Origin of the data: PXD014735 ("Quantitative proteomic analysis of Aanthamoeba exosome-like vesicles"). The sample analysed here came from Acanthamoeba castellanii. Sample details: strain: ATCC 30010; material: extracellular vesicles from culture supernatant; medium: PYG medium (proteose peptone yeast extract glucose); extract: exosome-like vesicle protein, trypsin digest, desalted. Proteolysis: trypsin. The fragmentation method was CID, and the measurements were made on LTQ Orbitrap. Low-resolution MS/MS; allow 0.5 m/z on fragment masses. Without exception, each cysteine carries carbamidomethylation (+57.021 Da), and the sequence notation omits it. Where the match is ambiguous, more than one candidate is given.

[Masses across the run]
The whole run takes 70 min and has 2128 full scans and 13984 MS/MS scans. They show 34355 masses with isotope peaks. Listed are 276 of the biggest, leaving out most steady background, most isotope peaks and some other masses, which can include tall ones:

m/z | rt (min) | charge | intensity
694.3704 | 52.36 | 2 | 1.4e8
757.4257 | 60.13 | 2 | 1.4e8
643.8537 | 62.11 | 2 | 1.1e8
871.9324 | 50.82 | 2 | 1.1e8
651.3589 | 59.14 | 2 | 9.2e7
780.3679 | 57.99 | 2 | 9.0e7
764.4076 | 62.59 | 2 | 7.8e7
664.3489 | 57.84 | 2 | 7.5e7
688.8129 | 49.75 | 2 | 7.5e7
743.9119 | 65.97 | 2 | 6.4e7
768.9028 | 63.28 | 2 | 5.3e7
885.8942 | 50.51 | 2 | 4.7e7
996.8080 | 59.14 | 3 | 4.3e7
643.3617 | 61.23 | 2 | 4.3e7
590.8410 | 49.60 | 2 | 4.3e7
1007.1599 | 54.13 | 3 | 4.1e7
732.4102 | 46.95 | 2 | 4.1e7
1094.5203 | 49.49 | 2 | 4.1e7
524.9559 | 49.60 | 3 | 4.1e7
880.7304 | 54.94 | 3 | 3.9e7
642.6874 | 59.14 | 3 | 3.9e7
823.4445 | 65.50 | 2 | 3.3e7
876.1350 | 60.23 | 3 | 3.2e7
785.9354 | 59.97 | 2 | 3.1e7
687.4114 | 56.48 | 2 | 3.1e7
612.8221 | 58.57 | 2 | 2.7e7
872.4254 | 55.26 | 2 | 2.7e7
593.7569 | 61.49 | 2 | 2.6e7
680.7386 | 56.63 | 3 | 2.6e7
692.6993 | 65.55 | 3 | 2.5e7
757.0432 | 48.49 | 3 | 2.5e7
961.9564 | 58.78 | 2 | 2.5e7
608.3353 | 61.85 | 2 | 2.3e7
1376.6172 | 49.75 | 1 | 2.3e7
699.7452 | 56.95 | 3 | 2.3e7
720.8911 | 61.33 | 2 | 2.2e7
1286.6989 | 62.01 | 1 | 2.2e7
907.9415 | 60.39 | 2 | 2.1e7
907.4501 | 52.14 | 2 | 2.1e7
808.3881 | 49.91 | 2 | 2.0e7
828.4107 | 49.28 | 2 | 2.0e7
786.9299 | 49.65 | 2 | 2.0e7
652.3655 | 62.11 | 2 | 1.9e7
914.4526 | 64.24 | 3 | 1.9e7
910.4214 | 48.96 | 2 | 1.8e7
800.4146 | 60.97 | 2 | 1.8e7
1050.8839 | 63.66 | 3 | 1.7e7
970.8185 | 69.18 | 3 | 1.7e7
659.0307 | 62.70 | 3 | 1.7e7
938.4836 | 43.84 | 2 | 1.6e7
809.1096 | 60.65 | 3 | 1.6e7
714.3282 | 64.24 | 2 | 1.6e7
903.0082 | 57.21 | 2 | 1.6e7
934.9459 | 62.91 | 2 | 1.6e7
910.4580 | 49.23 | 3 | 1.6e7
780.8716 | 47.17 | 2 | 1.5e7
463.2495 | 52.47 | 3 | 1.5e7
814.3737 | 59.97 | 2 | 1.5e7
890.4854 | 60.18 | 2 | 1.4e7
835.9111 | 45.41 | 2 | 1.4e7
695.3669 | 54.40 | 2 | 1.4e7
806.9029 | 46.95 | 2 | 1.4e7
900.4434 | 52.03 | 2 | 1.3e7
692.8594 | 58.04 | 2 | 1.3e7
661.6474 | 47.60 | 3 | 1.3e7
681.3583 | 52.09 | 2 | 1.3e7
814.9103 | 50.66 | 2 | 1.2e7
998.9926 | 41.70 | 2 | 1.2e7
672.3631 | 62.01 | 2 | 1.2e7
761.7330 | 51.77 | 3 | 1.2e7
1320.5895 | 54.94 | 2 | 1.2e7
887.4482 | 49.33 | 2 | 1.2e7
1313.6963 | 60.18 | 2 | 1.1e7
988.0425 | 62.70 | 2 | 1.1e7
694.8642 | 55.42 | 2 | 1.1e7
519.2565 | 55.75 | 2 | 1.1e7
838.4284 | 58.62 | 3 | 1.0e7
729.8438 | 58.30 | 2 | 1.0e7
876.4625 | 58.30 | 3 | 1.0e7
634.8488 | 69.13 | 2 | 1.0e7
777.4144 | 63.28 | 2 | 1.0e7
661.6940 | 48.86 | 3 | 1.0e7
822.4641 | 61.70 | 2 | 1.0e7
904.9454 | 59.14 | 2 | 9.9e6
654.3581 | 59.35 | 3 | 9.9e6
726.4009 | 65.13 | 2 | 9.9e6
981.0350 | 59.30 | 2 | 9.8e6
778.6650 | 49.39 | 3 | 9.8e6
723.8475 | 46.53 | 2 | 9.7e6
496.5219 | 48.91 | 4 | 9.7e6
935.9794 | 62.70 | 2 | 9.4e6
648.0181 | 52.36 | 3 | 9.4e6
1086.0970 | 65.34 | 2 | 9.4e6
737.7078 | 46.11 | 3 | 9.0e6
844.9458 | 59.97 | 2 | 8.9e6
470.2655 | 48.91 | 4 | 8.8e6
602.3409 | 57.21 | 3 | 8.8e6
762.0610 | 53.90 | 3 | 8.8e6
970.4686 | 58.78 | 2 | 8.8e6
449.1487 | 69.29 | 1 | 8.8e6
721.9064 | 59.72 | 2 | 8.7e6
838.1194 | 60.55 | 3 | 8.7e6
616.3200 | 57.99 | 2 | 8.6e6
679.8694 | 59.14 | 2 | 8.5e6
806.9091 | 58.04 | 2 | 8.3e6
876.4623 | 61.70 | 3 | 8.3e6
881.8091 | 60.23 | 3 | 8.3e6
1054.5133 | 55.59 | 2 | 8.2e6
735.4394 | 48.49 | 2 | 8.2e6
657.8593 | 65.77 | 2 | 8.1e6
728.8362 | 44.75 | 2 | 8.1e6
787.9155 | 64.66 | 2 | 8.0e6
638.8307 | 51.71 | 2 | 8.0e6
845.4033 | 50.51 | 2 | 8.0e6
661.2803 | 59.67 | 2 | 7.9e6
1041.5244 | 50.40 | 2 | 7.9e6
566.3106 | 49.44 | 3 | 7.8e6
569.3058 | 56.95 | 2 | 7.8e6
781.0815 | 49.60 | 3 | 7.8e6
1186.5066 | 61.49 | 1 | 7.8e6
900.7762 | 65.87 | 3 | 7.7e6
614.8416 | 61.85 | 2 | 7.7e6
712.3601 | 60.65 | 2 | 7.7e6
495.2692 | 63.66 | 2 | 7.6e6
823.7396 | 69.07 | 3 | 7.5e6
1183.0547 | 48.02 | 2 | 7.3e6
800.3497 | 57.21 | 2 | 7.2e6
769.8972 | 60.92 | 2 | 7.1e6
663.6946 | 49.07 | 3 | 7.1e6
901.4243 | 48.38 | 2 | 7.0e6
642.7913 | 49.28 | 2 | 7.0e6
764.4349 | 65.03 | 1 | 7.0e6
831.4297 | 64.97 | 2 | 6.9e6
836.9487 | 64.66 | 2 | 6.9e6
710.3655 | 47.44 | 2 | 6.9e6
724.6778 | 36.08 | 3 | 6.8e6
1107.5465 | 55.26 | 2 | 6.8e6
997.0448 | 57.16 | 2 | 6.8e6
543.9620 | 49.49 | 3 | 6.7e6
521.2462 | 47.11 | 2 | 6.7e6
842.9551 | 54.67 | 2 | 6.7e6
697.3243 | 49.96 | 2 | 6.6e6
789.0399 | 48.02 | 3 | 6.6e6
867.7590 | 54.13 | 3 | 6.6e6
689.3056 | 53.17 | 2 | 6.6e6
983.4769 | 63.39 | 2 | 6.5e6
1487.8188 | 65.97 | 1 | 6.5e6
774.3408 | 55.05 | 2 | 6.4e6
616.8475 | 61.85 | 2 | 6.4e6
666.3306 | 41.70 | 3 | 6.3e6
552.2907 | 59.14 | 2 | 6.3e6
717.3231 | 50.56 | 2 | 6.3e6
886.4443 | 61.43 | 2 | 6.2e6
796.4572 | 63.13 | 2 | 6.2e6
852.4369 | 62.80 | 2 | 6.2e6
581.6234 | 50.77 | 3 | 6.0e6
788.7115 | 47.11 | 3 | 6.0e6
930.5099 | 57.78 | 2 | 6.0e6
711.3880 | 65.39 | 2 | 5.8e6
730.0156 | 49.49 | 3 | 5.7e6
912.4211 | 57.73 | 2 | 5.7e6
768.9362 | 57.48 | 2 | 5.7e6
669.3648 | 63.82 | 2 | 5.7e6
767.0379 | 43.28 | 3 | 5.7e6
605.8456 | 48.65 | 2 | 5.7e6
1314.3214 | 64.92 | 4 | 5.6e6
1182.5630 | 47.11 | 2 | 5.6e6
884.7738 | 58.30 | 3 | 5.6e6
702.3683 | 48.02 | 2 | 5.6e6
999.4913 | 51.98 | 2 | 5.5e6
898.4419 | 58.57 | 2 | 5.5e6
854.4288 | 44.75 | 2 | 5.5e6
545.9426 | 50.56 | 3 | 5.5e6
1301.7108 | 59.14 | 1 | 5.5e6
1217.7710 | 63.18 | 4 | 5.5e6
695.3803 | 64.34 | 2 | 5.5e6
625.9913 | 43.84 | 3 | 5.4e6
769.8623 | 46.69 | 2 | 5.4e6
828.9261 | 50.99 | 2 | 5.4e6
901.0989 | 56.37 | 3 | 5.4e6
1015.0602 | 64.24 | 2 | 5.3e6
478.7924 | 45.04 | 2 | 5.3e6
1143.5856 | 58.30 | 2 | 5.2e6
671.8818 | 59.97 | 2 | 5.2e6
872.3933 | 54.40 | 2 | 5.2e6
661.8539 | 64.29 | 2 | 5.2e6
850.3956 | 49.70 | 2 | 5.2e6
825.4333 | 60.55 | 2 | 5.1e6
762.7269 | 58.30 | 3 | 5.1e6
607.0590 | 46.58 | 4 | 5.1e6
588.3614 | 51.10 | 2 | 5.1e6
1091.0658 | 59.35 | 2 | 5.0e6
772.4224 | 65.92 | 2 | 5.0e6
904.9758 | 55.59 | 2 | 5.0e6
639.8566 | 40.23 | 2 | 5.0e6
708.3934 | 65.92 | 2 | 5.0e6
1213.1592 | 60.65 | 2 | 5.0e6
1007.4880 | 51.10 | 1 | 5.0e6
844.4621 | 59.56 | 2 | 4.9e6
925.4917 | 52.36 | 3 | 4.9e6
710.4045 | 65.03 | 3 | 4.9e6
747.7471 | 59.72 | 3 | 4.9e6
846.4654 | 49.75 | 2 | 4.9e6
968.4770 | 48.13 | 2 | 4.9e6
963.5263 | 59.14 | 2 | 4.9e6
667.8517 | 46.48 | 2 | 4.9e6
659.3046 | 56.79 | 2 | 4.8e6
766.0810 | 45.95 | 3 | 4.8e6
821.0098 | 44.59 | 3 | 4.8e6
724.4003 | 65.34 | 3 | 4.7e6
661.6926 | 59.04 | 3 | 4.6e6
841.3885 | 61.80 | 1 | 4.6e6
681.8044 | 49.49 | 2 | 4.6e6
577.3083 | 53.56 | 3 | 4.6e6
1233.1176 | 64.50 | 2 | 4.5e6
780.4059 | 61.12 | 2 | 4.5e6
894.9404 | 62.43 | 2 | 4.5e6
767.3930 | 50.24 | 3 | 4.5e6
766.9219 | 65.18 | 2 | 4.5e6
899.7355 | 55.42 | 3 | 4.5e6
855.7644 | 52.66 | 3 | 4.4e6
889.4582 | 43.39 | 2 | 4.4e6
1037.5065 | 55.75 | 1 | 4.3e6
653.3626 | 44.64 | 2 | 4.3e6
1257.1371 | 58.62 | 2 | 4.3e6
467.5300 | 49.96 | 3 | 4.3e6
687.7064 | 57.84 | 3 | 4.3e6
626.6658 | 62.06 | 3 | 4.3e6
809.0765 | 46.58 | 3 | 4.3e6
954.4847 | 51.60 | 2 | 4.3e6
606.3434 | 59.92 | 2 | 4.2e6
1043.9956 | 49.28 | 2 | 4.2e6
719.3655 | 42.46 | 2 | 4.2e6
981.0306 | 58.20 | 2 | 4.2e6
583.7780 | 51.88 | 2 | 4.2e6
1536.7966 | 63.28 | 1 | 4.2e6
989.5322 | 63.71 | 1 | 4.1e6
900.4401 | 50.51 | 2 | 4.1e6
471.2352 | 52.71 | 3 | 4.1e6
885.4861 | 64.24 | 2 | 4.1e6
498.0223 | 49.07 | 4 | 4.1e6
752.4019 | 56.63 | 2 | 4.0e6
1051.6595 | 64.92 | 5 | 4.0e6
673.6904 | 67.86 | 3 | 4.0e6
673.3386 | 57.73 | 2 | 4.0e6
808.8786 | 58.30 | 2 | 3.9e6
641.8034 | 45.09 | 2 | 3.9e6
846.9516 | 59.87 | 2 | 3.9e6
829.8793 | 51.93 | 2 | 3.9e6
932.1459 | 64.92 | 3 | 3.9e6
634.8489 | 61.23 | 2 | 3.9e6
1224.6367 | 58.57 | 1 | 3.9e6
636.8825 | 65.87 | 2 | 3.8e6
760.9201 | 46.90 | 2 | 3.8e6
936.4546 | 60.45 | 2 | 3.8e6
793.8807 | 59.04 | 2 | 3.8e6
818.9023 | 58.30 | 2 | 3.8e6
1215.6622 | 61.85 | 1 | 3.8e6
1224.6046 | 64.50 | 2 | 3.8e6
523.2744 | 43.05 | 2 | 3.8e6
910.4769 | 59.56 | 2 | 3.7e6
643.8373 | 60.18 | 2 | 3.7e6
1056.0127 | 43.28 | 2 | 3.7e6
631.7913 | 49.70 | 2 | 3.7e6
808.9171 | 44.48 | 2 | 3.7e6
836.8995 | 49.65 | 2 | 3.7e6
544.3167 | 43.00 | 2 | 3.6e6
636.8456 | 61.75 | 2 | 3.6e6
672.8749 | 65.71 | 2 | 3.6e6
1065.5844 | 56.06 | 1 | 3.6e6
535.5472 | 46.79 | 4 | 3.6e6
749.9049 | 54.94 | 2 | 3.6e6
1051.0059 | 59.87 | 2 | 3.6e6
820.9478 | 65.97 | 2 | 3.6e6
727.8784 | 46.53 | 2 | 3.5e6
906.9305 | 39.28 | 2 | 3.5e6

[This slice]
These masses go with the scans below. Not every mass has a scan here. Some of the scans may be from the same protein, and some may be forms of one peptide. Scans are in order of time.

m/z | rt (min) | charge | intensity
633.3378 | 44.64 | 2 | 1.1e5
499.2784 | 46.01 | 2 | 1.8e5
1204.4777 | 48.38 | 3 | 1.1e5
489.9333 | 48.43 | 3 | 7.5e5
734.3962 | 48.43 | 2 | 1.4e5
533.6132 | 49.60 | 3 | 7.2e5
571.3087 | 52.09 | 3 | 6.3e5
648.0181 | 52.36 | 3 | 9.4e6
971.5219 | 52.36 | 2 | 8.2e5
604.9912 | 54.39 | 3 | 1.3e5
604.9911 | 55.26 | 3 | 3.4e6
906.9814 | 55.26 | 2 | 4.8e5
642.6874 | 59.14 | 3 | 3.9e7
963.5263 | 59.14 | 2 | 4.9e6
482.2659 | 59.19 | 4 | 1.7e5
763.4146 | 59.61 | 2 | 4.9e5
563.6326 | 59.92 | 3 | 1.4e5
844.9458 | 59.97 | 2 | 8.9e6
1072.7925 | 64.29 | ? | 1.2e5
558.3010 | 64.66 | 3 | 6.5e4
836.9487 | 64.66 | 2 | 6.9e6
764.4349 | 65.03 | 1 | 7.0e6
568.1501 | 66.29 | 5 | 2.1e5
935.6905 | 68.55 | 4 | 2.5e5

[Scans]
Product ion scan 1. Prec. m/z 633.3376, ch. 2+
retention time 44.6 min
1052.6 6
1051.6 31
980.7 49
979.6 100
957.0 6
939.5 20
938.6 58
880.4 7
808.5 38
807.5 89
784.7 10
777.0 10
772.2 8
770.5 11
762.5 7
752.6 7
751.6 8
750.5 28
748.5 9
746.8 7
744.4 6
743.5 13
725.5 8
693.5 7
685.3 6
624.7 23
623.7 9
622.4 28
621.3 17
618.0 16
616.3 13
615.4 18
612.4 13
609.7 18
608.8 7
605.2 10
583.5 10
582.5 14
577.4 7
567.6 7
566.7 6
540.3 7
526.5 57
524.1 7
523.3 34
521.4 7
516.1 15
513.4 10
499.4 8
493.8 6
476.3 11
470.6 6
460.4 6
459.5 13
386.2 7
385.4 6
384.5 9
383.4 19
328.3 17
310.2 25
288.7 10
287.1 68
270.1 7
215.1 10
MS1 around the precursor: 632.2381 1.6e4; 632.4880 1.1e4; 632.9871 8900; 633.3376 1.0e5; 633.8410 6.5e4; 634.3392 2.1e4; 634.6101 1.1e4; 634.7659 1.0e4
Matches:
1) ITIMGGAVHVPGN 0.99
Source protein: Inosineuridine preferring nucleoside hydrolase family protein (ACA1_101060, L8GG65)
What each peak is: 215.1 b2 | 270.1 y3-NH3 | 287.1 y3 | 310.2 b3-H2O | 328.3 b3 | 386.2 y4 | 459.5 b4 | 523.3 y5 | 524.1 y5 isotope | 526.5 y11++ | 622.4 y6 | 693.5 y7 | 725.5 b8-H2O | 743.5 b8 | 744.4 b8 isotope | 750.5 y8 | 751.6 y8 isotope | 807.5 y9 | 808.5 y9 isotope | 880.4 b9 | 938.6 y10 | 939.5 y10 isotope | 979.6 b10 | 980.7 b10 isotope | 1051.6 y11 | 1052.6 y11 isotope

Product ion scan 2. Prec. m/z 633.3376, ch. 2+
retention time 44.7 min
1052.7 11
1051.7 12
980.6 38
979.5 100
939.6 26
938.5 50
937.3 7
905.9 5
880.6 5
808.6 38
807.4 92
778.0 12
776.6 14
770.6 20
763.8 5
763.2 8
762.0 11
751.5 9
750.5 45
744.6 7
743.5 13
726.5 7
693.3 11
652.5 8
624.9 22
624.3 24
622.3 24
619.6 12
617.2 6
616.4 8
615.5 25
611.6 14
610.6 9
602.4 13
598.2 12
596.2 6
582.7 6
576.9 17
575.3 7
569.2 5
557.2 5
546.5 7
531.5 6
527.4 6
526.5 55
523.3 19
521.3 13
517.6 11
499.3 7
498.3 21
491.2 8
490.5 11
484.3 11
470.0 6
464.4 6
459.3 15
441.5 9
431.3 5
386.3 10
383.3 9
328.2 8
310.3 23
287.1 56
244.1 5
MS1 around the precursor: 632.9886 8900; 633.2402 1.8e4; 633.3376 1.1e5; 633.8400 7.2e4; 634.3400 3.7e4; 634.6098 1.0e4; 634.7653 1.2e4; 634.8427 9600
Same precursor as scan 1 and at about the same time. Shared peaks include that scan's y5, y6, y7, y8, y9, y10, y11 and y11++.
Matches:
1) ITIMGGAVHVPGN 0.99
Source protein: Inosineuridine preferring nucleoside hydrolase family protein (ACA1_101060, L8GG65)
What each peak is: 287.1 y3 | 310.3 b3-H2O | 328.2 b3 | 386.3 y4 | 431.3 a4 | 459.3 b4 | 490.5 b10++ | 498.3 b5-H2O | 523.3 y5 | 526.5 y11++ | 576.9 y12++ | 622.3 y6 | 624.3 precursor-H2O++ | 693.3 y7 | 743.5 b8 | 744.6 b8 isotope | 750.5 y8 | 751.5 y8 isotope | 807.4 y9 | 808.6 y9 isotope | 880.6 b9 | 938.5 y10 | 939.6 y10 isotope | 979.5 b10 | 980.6 b10 isotope | 1051.7 y11

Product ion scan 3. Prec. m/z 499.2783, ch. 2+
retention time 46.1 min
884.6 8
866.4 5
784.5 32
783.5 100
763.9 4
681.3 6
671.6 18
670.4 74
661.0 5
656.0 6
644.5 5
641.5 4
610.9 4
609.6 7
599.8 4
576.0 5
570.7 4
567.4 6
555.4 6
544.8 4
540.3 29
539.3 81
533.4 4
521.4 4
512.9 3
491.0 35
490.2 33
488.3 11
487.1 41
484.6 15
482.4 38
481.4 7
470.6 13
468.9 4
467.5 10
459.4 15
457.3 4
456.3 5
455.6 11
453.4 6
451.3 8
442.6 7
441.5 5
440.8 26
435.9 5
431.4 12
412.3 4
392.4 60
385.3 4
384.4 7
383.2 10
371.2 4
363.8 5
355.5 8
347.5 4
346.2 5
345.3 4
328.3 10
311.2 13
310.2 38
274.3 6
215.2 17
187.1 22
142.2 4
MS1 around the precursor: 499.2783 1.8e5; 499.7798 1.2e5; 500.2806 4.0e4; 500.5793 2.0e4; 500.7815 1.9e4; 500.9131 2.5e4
Compared with scan 1, the neutral mass is about 268.12 Da lighter. Recurring here: scan 1's b2, b3 and b4. Shifted by that mass, divided by the ion's charge: scan 1's y8 to 482.4 (y5 here), y9 to 539.3 (y6 here), y10 to 670.4 (y7 here), y11 to 783.5 (y8 here), y11++ to 392.4 (y8++ here).
Matches:
1) ITIMGGAVHV 0.99
Source protein: Inosineuridine preferring nucleoside hydrolase family protein (ACA1_101060, L8GG65)
What each peak is: 187.1 a2 | 215.2 b2 | 310.2 b3-H2O | 328.3 b3 | 392.4 y8++ | 431.4 a4 | 440.8 b9++ | 459.4 b4 | 482.4 y5 | 490.2 precursor-H2O++ | 521.4 y6-H2O | 539.3 y6 | 540.3 y6 isotope | 555.4 b6-H2O | 644.5 b7 | 670.4 y7 | 671.6 y7 isotope | 783.5 y8 | 784.5 y8 isotope | 884.6 y9

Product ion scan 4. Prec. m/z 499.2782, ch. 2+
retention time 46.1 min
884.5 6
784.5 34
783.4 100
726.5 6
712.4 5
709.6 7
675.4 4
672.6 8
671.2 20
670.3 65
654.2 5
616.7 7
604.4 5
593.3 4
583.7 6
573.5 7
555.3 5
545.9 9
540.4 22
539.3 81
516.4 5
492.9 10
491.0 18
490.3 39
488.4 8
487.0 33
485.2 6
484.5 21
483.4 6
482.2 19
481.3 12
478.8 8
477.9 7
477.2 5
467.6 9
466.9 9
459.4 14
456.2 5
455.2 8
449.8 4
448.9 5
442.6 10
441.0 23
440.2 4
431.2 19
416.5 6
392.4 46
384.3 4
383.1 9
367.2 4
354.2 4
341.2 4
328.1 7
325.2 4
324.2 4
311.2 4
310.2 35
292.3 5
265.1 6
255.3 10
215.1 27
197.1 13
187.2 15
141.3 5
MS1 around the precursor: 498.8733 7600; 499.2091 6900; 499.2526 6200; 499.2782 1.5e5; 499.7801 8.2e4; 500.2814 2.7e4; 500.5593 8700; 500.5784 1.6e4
Same precursor as scan 3 and at about the same time. Recurring here: that scan's b3, b4, y5, y6, y7, y8, y8++ and y9.
Matches:
1) ITIMGGAVHV 0.99
Source protein: Inosineuridine preferring nucleoside hydrolase family protein (ACA1_101060, L8GG65)
What each peak is: 187.2 a2 | 197.1 b2-H2O | 215.1 b2 | 255.3 y2 | 310.2 b3-H2O | 328.1 b3 | 354.2 y3 | 392.4 y8++ | 431.2 a4 | 441.0 b9++ or b4-H2O | 459.4 b4 | 482.2 y5 | 490.3 precursor-H2O++ | 516.4 b5 | 539.3 y6 | 540.4 y6 isotope | 555.3 b6-H2O | 670.3 y7 | 671.2 y7 isotope | 783.4 y8 | 784.5 y8 isotope | 884.5 y9

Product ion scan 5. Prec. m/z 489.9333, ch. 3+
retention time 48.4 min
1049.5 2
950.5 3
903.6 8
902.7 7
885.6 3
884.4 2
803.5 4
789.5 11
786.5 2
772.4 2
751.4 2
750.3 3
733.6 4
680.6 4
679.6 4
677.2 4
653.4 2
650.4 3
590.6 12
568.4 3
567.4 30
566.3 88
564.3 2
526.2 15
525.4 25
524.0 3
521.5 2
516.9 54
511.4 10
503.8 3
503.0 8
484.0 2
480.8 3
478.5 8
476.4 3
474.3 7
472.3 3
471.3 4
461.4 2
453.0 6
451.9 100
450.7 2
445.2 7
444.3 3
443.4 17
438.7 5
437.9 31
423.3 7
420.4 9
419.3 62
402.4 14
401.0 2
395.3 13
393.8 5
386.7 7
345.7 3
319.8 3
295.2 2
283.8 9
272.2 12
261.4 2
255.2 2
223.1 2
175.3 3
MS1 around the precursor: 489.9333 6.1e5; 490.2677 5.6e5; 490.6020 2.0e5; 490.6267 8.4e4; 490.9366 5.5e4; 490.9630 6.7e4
Matches:
1) GGAVHVPGNLFFPR 0.99
Source protein: Inosineuridine preferring nucleoside hydrolase family protein (ACA1_101060, L8GG65)
What each peak is: 272.2 y2 | 283.8 y4++ | 395.3 b9++ or y10+++ | 402.4 y3-NH3 | 419.3 y3 | 420.4 y3 isotope | 451.9 b10++ | 474.3 y8++ | 521.5 b6 | 524.0 y9++ | 525.4 b11++ | 566.3 y4 | 567.4 y4 isotope | 772.4 b9-NH3 | 789.5 b9 | 1049.5 b11

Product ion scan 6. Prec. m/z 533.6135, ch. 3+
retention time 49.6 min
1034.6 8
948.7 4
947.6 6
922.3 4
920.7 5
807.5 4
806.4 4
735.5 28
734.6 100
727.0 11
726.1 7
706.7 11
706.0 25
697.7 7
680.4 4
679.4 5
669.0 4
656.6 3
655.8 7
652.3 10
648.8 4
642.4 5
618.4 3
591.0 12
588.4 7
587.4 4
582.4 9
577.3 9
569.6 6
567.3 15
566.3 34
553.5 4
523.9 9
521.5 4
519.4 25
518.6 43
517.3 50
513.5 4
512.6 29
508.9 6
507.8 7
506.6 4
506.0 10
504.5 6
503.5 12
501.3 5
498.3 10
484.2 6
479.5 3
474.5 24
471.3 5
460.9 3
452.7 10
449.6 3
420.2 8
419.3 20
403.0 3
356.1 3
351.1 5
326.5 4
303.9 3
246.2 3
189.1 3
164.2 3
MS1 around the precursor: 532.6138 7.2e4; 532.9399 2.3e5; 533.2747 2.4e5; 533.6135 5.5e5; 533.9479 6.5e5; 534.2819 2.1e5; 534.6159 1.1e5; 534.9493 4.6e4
Against scan 5, this peptide measures about 131.04 Da heavier. Recurring here: scan 5's y3, y4, y8++ and y9++. Shifted by that mass, divided by the ion's charge: scan 5's b6 to 652.3 (b7 here), b10++ to 517.3 (b11++ here), b11++ to 591.0 (b12++ here).
Matches:
1) MGGAVHVPGNLFFPR 0.99
Source protein: Inosineuridine preferring nucleoside hydrolase family protein (ACA1_101060, L8GG65)
What each peak is: 189.1 b2 | 246.2 b3 | 419.3 y3 | 460.9 b10++ | 474.5 y8++ | 517.3 b11++ | 523.9 y9++ | 566.3 y4 | 567.3 y4 isotope | 591.0 b12++ | 652.3 b7 | 679.4 y5 | 706.0 y13++ | 734.6 y14++ | 806.4 b9 | 947.6 y8 | 948.7 y8 isotope

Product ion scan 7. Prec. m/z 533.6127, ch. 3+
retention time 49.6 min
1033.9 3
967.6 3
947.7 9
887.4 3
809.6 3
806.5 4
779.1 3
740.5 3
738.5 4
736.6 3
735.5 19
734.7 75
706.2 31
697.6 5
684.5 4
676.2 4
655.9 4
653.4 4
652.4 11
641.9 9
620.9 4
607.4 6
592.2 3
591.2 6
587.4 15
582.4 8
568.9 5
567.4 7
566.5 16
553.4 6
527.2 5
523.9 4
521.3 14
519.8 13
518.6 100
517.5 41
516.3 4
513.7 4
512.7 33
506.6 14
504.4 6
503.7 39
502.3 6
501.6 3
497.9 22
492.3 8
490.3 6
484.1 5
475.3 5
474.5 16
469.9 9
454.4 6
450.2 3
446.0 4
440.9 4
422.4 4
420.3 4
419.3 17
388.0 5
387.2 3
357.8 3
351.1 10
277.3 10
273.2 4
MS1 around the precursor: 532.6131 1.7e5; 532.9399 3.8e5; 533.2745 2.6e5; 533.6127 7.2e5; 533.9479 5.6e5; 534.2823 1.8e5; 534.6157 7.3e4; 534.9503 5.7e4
Same precursor as scan 6 and at about the same time. Recurring here: that scan's b11++, y3, y4, y8, y8++, y9++, y13++ and y14++.
Matches:
1) MGGAVHVPGNLFFPR 0.99
Source protein: Inosineuridine preferring nucleoside hydrolase family protein (ACA1_101060, L8GG65)
What each peak is: 277.3 b6++ | 419.3 y3 | 420.3 y3 isotope | 474.5 y8++ | 517.5 b11++ | 523.9 y9++ | 553.4 b6 | 566.5 y4 | 567.4 y4 isotope | 641.9 y11++ | 652.4 b7 | 653.4 b7 isotope | 706.2 y13++ | 734.7 y14++ | 806.5 b9 | 947.7 y8

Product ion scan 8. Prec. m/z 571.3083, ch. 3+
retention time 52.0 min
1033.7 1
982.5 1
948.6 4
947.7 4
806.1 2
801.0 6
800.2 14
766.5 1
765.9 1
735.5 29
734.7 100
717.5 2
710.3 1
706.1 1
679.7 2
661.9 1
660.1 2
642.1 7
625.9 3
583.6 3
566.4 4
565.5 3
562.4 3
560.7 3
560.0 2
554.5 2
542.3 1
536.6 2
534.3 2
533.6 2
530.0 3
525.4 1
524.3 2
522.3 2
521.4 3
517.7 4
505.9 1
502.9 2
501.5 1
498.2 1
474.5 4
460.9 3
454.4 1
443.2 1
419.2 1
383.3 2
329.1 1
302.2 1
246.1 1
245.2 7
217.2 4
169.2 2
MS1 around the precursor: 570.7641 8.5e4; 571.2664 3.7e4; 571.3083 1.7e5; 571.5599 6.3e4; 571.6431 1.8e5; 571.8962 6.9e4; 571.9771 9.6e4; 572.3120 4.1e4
Compared with scan 6, the neutral mass is about 113.08 Da heavier. The peaks in common include that scan's y4, y8, y8++ and y14++.
Matches:
1) IMGGAVHVPGNLFFPR 0.99
Source protein: Inosineuridine preferring nucleoside hydrolase family protein (ACA1_101060, L8GG65)
What each peak is: 217.2 a2 | 245.2 b2 | 383.3 b8++ | 474.5 y8++ | 566.4 y4 | 642.1 y11++ | 734.7 y14++ | 800.2 y15++ | 947.7 y8

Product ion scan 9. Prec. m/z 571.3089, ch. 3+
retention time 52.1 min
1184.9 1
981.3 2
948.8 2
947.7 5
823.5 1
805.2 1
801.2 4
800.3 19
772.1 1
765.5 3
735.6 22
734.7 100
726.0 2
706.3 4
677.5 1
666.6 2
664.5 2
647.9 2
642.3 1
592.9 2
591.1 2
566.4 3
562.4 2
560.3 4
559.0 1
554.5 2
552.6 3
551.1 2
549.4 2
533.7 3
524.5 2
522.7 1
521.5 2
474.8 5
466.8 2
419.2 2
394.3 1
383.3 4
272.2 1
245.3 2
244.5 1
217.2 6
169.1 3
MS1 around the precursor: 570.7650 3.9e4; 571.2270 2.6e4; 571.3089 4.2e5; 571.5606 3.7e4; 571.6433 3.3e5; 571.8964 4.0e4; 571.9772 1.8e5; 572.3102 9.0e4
The same precursor as scan 8 and at about the same time. Shared peaks include that scan's b8++, y4, y8, y14++ and y15++.
Matches:
1) IMGGAVHVPGNLFFPR 0.99
Source protein: Inosineuridine preferring nucleoside hydrolase family protein (ACA1_101060, L8GG65)
What each peak is: 217.2 a2 | 383.3 b8++ | 533.7 y15+++ | 566.4 y4 | 666.6 b7 | 706.3 y13++ | 734.7 y14++ | 765.5 b8 | 800.3 y15++ | 947.7 y8 | 948.8 y8 isotope

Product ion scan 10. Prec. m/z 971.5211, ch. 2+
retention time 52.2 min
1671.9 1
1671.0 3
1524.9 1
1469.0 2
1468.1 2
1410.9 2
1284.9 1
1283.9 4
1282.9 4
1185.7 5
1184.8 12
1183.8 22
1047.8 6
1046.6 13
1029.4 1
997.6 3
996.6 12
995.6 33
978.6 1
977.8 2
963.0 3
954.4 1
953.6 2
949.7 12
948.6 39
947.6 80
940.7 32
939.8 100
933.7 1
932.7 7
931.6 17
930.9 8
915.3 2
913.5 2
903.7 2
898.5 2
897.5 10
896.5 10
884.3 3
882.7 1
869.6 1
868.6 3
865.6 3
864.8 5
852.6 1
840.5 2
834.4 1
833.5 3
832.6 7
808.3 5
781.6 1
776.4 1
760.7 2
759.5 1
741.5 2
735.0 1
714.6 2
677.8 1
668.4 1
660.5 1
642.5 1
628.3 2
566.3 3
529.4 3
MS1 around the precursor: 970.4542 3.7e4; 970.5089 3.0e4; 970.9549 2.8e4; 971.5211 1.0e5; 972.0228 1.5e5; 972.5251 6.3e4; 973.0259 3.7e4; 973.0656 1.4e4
Against scan 9, this peptide measures about 230.12 Da heavier. Shared peaks include scan 9's y4 and y8. Shifted by that mass: that scan's b7 to 896.5 (b9 here), b8 to 995.6 (b10 here).
Matches:
1) ITIM[Oxidation]GGAVHVPGNLFFPR 0.99
Source protein: Inosineuridine preferring nucleoside hydrolase family protein (ACA1_101060, L8GG65)
What each peak is: 566.3 y4 | 741.5 b8-H2O | 832.6 y7-H2O | 864.8 y16++ | 868.6 a9 | 896.5 b9 | 947.6 y8 | 948.6 y8 isotope | 995.6 b10 | 996.6 b10 isotope | 1046.6 y9 | 1047.8 y9 isotope | 1183.8 y10 | 1184.8 y10 isotope | 1671.0 b16 | 1671.9 b16 isotope

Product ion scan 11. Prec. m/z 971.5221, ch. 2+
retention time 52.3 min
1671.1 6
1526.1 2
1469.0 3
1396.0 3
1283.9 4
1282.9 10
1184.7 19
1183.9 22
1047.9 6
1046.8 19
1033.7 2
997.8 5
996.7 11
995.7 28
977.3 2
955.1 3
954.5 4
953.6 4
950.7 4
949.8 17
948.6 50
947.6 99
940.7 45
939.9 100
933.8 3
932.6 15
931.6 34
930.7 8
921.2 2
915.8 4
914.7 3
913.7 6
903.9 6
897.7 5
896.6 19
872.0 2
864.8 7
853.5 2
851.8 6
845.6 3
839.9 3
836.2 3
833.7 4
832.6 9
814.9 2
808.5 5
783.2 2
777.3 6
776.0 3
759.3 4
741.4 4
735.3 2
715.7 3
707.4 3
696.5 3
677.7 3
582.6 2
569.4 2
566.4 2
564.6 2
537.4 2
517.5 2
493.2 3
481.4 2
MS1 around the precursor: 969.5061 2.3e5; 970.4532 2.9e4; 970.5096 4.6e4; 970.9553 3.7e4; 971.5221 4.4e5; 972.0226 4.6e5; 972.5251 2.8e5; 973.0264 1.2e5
Same precursor as scan 10 and at about the same time. Recurring here: that scan's b9, b10, b16, y4, y8, y9, y10 and y16++.
Matches:
1) ITIM[Oxidation]GGAVHVPGNLFFPR 0.99
Source protein: Inosineuridine preferring nucleoside hydrolase family protein (ACA1_101060, L8GG65)
What each peak is: 566.4 y4 | 677.7 y12++ | 741.4 b8-H2O | 832.6 y7-H2O | 864.8 y16++ | 896.6 b9 | 897.7 b9 isotope | 930.7 y8-NH3 | 947.6 y8 | 948.6 y8 isotope | 995.7 b10 | 996.7 b10 isotope | 1046.8 y9 | 1047.9 y9 isotope | 1183.9 y10 | 1184.7 y10 isotope | 1282.9 y11 | 1283.9 y11 isotope | 1671.1 b16

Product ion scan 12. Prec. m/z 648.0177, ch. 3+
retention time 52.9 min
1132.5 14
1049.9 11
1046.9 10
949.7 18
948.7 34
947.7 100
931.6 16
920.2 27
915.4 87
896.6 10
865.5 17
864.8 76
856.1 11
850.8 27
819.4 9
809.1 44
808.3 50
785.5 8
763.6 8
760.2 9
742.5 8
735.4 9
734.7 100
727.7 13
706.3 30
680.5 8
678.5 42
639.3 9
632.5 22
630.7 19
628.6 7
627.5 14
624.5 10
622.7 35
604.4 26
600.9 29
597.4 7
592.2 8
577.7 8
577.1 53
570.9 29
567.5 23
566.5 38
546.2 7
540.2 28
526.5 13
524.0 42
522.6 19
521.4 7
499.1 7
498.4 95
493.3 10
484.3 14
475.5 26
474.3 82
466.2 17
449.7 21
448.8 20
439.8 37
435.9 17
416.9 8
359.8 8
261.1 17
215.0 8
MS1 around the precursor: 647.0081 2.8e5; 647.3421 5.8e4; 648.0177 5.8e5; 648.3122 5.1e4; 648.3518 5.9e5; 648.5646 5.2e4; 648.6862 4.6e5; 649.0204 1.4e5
Same neutral mass as scan 11, at another charge. The peaks in common include that scan's b9, y4, y8, y9 and y16++.
Matches:
1) ITIM[Oxidation]GGAVHVPGNLFFPR 0.99
Source protein: Inosineuridine preferring nucleoside hydrolase family protein (ACA1_101060, L8GG65)
What each peak is: 448.8 b9++ | 474.3 y8++ | 498.4 b10++ | 524.0 y9++ | 566.5 y4 | 577.1 y16+++ | 632.5 b13++ or a7 | 706.3 y13++ | 734.7 y14++ | 742.5 b8-NH3 | 808.3 y15++ | 850.8 y7 | 864.8 y16++ | 896.6 b9 | 915.4 y17++ | 947.7 y8 | 948.7 y8 isotope | 1046.9 y9

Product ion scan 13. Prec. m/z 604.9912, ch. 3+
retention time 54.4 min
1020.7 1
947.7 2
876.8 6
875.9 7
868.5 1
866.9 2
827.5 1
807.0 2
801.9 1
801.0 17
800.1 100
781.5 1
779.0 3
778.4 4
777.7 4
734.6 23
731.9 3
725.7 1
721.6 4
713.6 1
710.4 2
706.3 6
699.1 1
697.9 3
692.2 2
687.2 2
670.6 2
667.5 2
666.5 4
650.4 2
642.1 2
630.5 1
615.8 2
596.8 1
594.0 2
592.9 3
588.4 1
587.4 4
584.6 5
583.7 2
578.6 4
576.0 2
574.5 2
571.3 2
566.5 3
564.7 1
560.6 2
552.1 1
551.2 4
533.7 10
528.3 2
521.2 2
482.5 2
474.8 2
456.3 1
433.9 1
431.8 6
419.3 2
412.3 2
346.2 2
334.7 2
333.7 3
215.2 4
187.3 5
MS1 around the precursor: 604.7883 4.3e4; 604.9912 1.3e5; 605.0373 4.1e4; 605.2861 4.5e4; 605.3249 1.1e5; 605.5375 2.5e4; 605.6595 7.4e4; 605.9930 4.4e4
Relative to scan 9, the neutral mass is about 101.05 Da heavier. The peaks in common include that scan's y8, y14++, y15++ and y15+++.
Matches:
1) TIMGGAVHVPGNLFFPR 0.99
Source protein: Inosineuridine preferring nucleoside hydrolase family protein (ACA1_101060, L8GG65)
What each peak is: 187.3 a2 | 215.2 b2 | 482.5 b10++ | 533.7 y15+++ | 697.9 b14++ | 734.6 y14++ | 800.1 y15++ | 947.7 y8

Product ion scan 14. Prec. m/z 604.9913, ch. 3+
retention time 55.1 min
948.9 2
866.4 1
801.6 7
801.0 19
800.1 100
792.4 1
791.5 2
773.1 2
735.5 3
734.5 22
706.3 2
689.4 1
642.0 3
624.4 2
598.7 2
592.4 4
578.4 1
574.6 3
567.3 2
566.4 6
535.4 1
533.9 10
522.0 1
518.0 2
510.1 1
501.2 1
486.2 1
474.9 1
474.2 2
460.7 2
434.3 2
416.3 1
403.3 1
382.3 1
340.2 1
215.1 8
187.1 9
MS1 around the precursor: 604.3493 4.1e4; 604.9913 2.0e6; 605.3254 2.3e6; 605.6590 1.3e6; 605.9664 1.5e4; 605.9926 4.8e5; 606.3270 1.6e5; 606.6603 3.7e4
The same precursor as scan 13. Recurring here: that scan's b2, y14++, y15++ and y15+++.
Matches:
1) TIMGGAVHVPGNLFFPR 0.99
Source protein: Inosineuridine preferring nucleoside hydrolase family protein (ACA1_101060, L8GG65)
What each peak is: 187.1 a2 | 215.1 b2 | 533.9 y15+++ | 566.4 y4 | 567.3 y4 isotope | 592.4 y10++ | 624.4 b13++ | 642.0 y11++ | 706.3 y13++ | 734.5 y14++ | 800.1 y15++

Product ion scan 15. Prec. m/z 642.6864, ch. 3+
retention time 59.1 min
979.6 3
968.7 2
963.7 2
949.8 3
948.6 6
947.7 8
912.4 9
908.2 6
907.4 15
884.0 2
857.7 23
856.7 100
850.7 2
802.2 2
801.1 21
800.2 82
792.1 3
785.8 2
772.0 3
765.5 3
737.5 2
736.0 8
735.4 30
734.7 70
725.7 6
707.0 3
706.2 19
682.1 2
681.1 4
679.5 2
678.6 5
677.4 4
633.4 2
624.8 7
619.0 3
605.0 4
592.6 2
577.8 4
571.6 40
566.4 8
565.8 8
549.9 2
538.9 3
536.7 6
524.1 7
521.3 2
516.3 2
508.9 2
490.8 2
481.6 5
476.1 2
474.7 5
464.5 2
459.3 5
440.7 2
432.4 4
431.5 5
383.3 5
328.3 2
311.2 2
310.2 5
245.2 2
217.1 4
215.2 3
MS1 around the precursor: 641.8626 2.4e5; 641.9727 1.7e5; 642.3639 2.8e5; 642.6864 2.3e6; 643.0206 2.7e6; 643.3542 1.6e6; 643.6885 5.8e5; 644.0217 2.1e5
Relative to scan 10, the neutral mass is about 15.99 Da lighter. Recurring here: that scan's y4 and y8. Shifted by that mass, divided by the ion's charge: scan 10's b10 to 979.6, y16++ to 856.7.
Matches:
1) ITIMGGAVHVPGNLFFPR 0.99
Source protein: Inosineuridine preferring nucleoside hydrolase family protein (ACA1_101060, L8GG65)
What each peak is: 215.2 b2 | 328.3 b3 | 459.3 b4 | 516.3 b5 | 524.1 y9++ | 538.9 b11++ | 566.4 y4 | 571.6 y16+++ | 592.6 y10++ | 677.4 y12++ | 681.1 b14++ | 706.2 y13++ | 734.7 y14++ | 800.2 y15++ | 856.7 y16++ | 907.4 y17++ | 947.7 y8 | 948.6 y8 isotope | 979.6 b10

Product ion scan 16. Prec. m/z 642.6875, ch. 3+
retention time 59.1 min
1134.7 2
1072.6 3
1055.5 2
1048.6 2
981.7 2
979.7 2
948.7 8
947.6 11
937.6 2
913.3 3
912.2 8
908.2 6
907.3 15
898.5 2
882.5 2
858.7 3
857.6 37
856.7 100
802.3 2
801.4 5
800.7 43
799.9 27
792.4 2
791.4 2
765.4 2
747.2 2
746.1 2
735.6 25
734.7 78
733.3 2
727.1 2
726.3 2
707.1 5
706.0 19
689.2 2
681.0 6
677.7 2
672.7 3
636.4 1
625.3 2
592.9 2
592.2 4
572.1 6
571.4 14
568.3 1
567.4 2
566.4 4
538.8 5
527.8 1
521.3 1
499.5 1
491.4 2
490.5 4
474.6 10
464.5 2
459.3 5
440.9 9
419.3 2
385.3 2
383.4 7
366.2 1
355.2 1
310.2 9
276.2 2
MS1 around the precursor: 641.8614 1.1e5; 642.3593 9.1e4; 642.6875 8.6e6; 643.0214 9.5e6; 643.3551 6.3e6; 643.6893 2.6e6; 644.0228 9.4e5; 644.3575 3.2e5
The same precursor as scan 15 and at about the same time. Recurring here: scan 15's y8, y12++, y13++, y14++, y15++, y16++, y16+++ and y17++.
Matches:
1) ITIMGGAVHVPGNLFFPR 0.99
Source protein: Inosineuridine preferring nucleoside hydrolase family protein (ACA1_101060, L8GG65)
What each peak is: 310.2 b3-H2O | 419.3 y3 | 440.9 b9++ | 459.3 b4 | 474.6 y8++ | 490.5 b10++ | 538.8 b11++ | 566.4 y4 | 571.4 y16+++ | 677.7 y12++ | 681.0 b14++ | 706.0 y13++ | 734.7 y14++ | 799.9 y15++ | 856.7 y16++ | 907.3 y17++ | 947.6 y8

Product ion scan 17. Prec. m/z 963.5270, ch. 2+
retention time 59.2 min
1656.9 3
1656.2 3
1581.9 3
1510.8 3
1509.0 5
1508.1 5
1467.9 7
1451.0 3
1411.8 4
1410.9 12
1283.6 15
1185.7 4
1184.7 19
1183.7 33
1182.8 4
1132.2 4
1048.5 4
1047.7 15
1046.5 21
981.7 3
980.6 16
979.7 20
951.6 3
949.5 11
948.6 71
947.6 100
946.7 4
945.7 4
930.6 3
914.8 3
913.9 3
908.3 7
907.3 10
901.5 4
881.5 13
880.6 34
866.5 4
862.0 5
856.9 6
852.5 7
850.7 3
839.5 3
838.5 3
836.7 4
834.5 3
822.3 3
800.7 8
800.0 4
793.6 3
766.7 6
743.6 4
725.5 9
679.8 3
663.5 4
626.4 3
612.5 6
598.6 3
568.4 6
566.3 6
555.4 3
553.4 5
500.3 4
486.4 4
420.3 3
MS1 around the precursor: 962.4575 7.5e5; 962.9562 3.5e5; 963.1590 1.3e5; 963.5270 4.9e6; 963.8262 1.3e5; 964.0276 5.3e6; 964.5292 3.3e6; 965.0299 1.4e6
The same neutral mass as scan 16, in a different charge state and at about the same time. The peaks in common include scan 16's y4, y8, y15++ and y17++.
Matches:
1) ITIMGGAVHVPGNLFFPR 0.99
Source protein: Inosineuridine preferring nucleoside hydrolase family protein (ACA1_101060, L8GG65)
What each peak is: 555.4 b6-H2O | 566.3 y4 | 626.4 b7-H2O | 725.5 b8-H2O | 743.6 b8 | 793.6 y6 | 800.0 y15++ | 852.5 a9 | 880.6 b9 | 881.5 b9 isotope | 907.3 y17++ | 930.6 y8-NH3 | 947.6 y8 | 948.6 y8 isotope | 951.6 a10 | 979.7 b10 | 980.6 b10 isotope | 1046.5 y9 | 1047.7 y9 isotope | 1183.7 y10 | 1184.7 y10 isotope | 1410.9 y13 | 1411.8 y13 isotope | 1451.0 y14-NH3 | 1467.9 y14 | 1581.9 y15-NH3

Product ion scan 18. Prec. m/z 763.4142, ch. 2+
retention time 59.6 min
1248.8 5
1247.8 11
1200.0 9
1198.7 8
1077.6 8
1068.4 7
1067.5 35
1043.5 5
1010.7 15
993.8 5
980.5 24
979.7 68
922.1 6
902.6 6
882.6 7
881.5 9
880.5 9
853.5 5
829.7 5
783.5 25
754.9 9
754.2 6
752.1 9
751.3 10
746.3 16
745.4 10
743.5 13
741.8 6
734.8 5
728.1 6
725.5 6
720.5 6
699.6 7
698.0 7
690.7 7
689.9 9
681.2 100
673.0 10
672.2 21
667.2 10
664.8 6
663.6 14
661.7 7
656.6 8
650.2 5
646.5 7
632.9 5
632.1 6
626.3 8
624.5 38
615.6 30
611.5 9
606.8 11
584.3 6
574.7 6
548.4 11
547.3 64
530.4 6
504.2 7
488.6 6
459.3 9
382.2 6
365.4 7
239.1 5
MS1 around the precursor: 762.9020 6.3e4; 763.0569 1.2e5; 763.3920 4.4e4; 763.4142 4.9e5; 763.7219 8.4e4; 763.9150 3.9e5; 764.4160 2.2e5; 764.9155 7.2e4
Relative to scan 1, this peptide measures about 260.15 Da heavier. Recurring here: scan 1's b4, b8, b9 and b10. Shifted by that mass: scan 1's y3 to 547.3 (y5 here), y4 to 646.5 (y6 here), y5 to 783.5 (y7 here), y8 to 1010.7 (y10 here), y9 to 1067.5 (y11 here).
Matches:
1) ITIMGGAVHVPGNLF 0.99
Source protein: Inosineuridine preferring nucleoside hydrolase family protein (ACA1_101060, L8GG65)
What each peak is: 459.3 b4 | 530.4 y5-NH3 | 547.3 y5 | 548.4 y5 isotope | 624.5 b13++ | 626.3 b7-H2O | 646.5 y6 | 656.6 y13++ | 681.2 b14++ | 725.5 b8-H2O | 743.5 b8 | 783.5 y7 | 880.5 b9 | 979.7 b10 | 980.5 b10 isotope | 1010.7 y10 | 1067.5 y11 | 1068.4 y11 isotope | 1198.7 y12 | 1247.8 b13 | 1248.8 b13 isotope

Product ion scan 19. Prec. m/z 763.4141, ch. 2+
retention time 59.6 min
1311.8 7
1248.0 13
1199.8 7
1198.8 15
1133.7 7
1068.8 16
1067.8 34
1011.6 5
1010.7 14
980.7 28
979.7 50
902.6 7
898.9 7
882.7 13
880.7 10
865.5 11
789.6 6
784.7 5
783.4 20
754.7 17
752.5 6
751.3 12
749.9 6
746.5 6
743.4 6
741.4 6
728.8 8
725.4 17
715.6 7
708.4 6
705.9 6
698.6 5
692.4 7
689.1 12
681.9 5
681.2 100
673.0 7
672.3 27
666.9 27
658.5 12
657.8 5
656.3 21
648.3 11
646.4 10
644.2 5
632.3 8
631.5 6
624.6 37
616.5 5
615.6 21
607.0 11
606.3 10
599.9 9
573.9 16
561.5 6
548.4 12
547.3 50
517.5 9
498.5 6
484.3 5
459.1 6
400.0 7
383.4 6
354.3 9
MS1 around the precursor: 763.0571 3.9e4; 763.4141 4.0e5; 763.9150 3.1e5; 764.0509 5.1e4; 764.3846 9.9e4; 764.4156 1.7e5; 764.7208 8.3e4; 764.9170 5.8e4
Same precursor as scan 18 and at about the same time. Recurring here: that scan's b13++, b14++, y5, y6, y7, y10, y11 and y12.
Matches:
1) ITIMGGAVHVPGNLF 0.99
Source protein: Inosineuridine preferring nucleoside hydrolase family protein (ACA1_101060, L8GG65)
What each peak is: 498.5 b5-H2O | 547.3 y5 | 548.4 y5 isotope | 599.9 y12++ | 624.6 b13++ | 646.4 y6 | 681.2 b14++ | 715.6 a8 | 725.4 b8-H2O | 743.4 b8 | 754.7 precursor-H2O++ | 783.4 y7 | 865.5 y8-NH3 | 880.7 b9 | 882.7 y8 | 979.7 b10 | 980.7 b10 isotope | 1010.7 y10 | 1011.6 y10 isotope | 1067.8 y11 | 1068.8 y11 isotope | 1133.7 b12 | 1198.8 y12 | 1199.8 y12 isotope | 1248.0 b13 | 1311.8 y13

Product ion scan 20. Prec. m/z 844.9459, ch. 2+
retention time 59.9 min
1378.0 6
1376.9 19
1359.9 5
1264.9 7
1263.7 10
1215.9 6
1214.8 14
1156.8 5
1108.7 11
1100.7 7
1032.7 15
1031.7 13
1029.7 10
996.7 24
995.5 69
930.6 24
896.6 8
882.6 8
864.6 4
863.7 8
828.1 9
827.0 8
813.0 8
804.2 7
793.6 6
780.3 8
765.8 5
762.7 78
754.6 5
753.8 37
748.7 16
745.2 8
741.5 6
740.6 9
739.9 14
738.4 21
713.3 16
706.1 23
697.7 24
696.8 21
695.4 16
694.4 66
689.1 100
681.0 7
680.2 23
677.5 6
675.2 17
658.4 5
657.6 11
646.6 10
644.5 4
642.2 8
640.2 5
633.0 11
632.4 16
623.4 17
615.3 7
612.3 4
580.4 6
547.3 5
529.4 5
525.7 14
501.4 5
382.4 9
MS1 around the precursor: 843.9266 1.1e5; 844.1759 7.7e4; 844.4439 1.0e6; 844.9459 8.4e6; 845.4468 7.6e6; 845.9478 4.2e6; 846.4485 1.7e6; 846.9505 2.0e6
Relative to scan 10, this peptide measures about 253.15 Da lighter. Recurring here: that scan's b9 and b10. Shifted by that mass: that scan's y8 to 694.4 (y6 here), y9 to 793.6 (y7 here), y10 to 930.6 (y8 here).
Matches:
1) ITIM[Oxidation]GGAVHVPGNLFF 0.99
Source protein: Inosineuridine preferring nucleoside hydrolase family protein (ACA1_101060, L8GG65)
What each peak is: 580.4 y5-NH3 | 632.4 a7 or b13++ | 677.5 y6-NH3 | 689.1 b14++ | 694.4 y6 | 695.4 y6 isotope | 762.7 b15++ | 793.6 y7 | 896.6 b9 | 930.6 y8 | 995.5 b10 | 996.7 b10 isotope | 1029.7 y9 | 1100.7 y10 | 1214.8 y12 | 1215.9 y12 isotope | 1263.7 b13 | 1264.9 b13 isotope | 1359.9 b14-NH3 | 1376.9 b14 | 1378.0 b14 isotope

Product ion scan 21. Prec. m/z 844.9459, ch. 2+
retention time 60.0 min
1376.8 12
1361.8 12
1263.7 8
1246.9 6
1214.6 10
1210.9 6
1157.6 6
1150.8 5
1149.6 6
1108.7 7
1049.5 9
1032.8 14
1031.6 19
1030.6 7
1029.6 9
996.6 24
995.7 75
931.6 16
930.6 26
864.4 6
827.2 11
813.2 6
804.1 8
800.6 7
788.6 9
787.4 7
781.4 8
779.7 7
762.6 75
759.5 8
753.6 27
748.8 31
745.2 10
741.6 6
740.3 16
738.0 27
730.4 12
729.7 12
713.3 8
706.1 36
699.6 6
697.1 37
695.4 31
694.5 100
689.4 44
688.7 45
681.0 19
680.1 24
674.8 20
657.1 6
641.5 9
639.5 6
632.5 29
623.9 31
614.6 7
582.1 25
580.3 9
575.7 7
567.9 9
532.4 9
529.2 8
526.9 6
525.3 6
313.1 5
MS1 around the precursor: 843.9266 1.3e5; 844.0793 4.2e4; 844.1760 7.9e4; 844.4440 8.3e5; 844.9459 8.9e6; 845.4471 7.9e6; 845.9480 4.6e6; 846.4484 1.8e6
The same precursor as scan 20 and at about the same time. Shared peaks include scan 20's b10, b13, b14, b15++, y6, y8, y9 and y12.
Matches:
1) ITIM[Oxidation]GGAVHVPGNLFF 0.99
Source protein: Inosineuridine preferring nucleoside hydrolase family protein (ACA1_101060, L8GG65)
What each peak is: 313.1 y2 | 532.4 b5 | 580.3 y5-NH3 | 632.5 a7 or b13++ | 694.5 y6 | 695.4 y6 isotope | 738.0 y14++ | 741.6 b8-H2O | 759.5 b8 | 762.6 b15++ | 779.7 y15-H2O++ | 788.6 y15++ | 930.6 y8 | 931.6 y8 isotope | 995.7 b10 | 996.6 b10 isotope | 1029.6 y9 | 1030.6 y9 isotope | 1149.6 b12 | 1157.6 y11 | 1214.6 y12 | 1263.7 b13 | 1361.8 y13 | 1376.8 b14

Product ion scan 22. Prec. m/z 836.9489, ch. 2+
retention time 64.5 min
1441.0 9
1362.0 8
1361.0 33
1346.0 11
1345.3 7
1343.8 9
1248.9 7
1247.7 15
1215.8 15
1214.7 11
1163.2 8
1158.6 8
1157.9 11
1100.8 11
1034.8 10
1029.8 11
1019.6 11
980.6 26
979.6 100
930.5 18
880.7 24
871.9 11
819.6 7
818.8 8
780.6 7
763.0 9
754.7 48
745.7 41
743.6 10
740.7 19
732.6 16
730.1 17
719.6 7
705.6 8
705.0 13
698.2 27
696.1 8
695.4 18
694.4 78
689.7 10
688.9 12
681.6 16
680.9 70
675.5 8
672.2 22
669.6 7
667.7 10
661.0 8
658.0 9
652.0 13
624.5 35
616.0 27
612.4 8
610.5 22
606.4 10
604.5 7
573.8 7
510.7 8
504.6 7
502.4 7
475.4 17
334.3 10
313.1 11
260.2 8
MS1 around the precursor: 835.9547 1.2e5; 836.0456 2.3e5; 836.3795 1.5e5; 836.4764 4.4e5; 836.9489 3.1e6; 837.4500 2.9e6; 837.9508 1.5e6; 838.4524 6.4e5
Relative to scan 20, the neutral mass is about 15.99 Da lighter. Recurring here: scan 20's y6, y8, y9, y10 and y12. Shifted by that mass, divided by the ion's charge: scan 20's b9 to 880.7, b10 to 979.6, b13 to 1247.7, b14 to 1361.0, b14++ to 680.9.
Matches:
1) ITIMGGAVHVPGNLFF 0.99
Source protein: Inosineuridine preferring nucleoside hydrolase family protein (ACA1_101060, L8GG65)
What each peak is: 313.1 y2 | 624.5 b13++ | 680.9 b14++ | 694.4 y6 | 695.4 y6 isotope | 730.1 y14++ | 743.6 b8 | 754.7 b15++ | 780.6 y15++ | 880.7 b9 | 930.5 y8 | 979.6 b10 | 980.6 b10 isotope | 1029.8 y9 | 1100.8 y10 | 1157.9 y11 | 1214.7 y12 | 1247.7 b13 | 1248.9 b13 isotope | 1343.8 b14-NH3 | 1346.0 y13 | 1361.0 b14 | 1362.0 b14 isotope

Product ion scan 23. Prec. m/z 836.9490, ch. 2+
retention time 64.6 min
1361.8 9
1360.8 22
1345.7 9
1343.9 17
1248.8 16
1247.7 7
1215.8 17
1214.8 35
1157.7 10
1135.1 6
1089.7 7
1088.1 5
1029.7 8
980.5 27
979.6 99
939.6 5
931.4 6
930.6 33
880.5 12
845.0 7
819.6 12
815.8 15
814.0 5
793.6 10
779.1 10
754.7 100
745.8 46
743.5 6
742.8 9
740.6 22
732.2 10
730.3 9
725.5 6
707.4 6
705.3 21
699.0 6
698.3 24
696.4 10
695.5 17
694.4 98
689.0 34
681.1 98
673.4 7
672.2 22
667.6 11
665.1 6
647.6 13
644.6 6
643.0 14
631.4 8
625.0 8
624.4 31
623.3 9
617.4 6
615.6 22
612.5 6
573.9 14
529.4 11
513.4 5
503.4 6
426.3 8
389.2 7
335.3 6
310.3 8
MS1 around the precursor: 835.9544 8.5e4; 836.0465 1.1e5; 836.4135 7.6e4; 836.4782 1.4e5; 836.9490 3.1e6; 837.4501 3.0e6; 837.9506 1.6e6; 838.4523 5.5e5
Same precursor as scan 22 and at about the same time. Recurring here: scan 22's b15++, y6, y8, y9, y11, y12, y13 and y14++.
Matches:
1) ITIMGGAVHVPGNLFF 0.99
Source protein: Inosineuridine preferring nucleoside hydrolase family protein (ACA1_101060, L8GG65)
What each peak is: 310.3 b3-H2O | 426.3 y3 | 624.4 b13++ | 644.6 b7 | 681.1 b14++ | 694.4 y6 | 695.5 y6 isotope | 725.5 b8-H2O | 730.3 y14++ | 743.5 b8 | 754.7 b15++ | 793.6 y7 | 880.5 b9 | 930.6 y8 | 979.6 b10 | 980.5 b10 isotope | 1029.7 y9 | 1157.7 y11 | 1214.8 y12 | 1215.8 y12 isotope | 1247.7 b13 | 1345.7 y13 | 1360.8 b14 | 1361.8 b14 isotope

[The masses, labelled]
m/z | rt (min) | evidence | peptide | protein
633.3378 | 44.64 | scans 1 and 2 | ITIMGGAVHVPGN | Inosineuridine preferring nucleoside hydrolase family protein (L8GG65)
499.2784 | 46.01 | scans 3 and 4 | ITIMGGAVHV | Inosineuridine preferring nucleoside hydrolase family protein (L8GG65)
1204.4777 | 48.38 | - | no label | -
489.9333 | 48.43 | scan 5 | GGAVHVPGNLFFPR | Inosineuridine preferring nucleoside hydrolase family protein (L8GG65)
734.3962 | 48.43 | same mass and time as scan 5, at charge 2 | GGAVHVPGNLFFPR | Inosineuridine preferring nucleoside hydrolase family protein (L8GG65)
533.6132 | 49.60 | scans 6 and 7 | MGGAVHVPGNLFFPR | Inosineuridine preferring nucleoside hydrolase family protein (L8GG65)
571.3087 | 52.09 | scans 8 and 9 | IMGGAVHVPGNLFFPR | Inosineuridine preferring nucleoside hydrolase family protein (L8GG65)
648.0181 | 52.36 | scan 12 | ITIM[Oxidation]GGAVHVPGNLFFPR | Inosineuridine preferring nucleoside hydrolase family protein (L8GG65)
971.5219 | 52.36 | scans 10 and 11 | ITIM[Oxidation]GGAVHVPGNLFFPR | Inosineuridine preferring nucleoside hydrolase family protein (L8GG65)
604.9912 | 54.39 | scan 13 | TIMGGAVHVPGNLFFPR | Inosineuridine preferring nucleoside hydrolase family protein (L8GG65)
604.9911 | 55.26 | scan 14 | TIMGGAVHVPGNLFFPR | Inosineuridine preferring nucleoside hydrolase family protein (L8GG65)
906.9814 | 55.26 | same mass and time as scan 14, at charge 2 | TIMGGAVHVPGNLFFPR | Inosineuridine preferring nucleoside hydrolase family protein (L8GG65)
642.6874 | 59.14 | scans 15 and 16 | ITIMGGAVHVPGNLFFPR | Inosineuridine preferring nucleoside hydrolase family protein (L8GG65)
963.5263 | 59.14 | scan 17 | ITIMGGAVHVPGNLFFPR | Inosineuridine preferring nucleoside hydrolase family protein (L8GG65)
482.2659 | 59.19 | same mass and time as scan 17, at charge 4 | ITIMGGAVHVPGNLFFPR | Inosineuridine preferring nucleoside hydrolase family protein (L8GG65)
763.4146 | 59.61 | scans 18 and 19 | ITIMGGAVHVPGNLF | Inosineuridine preferring nucleoside hydrolase family protein (L8GG65)
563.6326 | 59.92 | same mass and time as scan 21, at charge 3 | ITIM[Oxidation]GGAVHVPGNLFF | Inosineuridine preferring nucleoside hydrolase family protein (L8GG65)
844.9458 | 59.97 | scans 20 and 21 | ITIM[Oxidation]GGAVHVPGNLFF | Inosineuridine preferring nucleoside hydrolase family protein (L8GG65)
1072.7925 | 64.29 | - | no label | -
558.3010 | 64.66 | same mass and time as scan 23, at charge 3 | ITIMGGAVHVPGNLFF | Inosineuridine preferring nucleoside hydrolase family protein (L8GG65)
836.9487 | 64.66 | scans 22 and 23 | ITIMGGAVHVPGNLFF | Inosineuridine preferring nucleoside hydrolase family protein (L8GG65)
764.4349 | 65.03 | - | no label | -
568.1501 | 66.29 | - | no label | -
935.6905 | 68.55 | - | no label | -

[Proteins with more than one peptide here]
- Scans 1, 2, 3, 4, 5, 6, 7, 8, 9, 10, 11, 12, 13, 14, 15, 16, 17, 18, 19, 20, 21, 22 and 23: 9 peptides of Inosineuridine preferring nucleoside hydrolase family protein (ACA1_101060, L8GG65). These scans cover residues 173-190 of its 340 residues.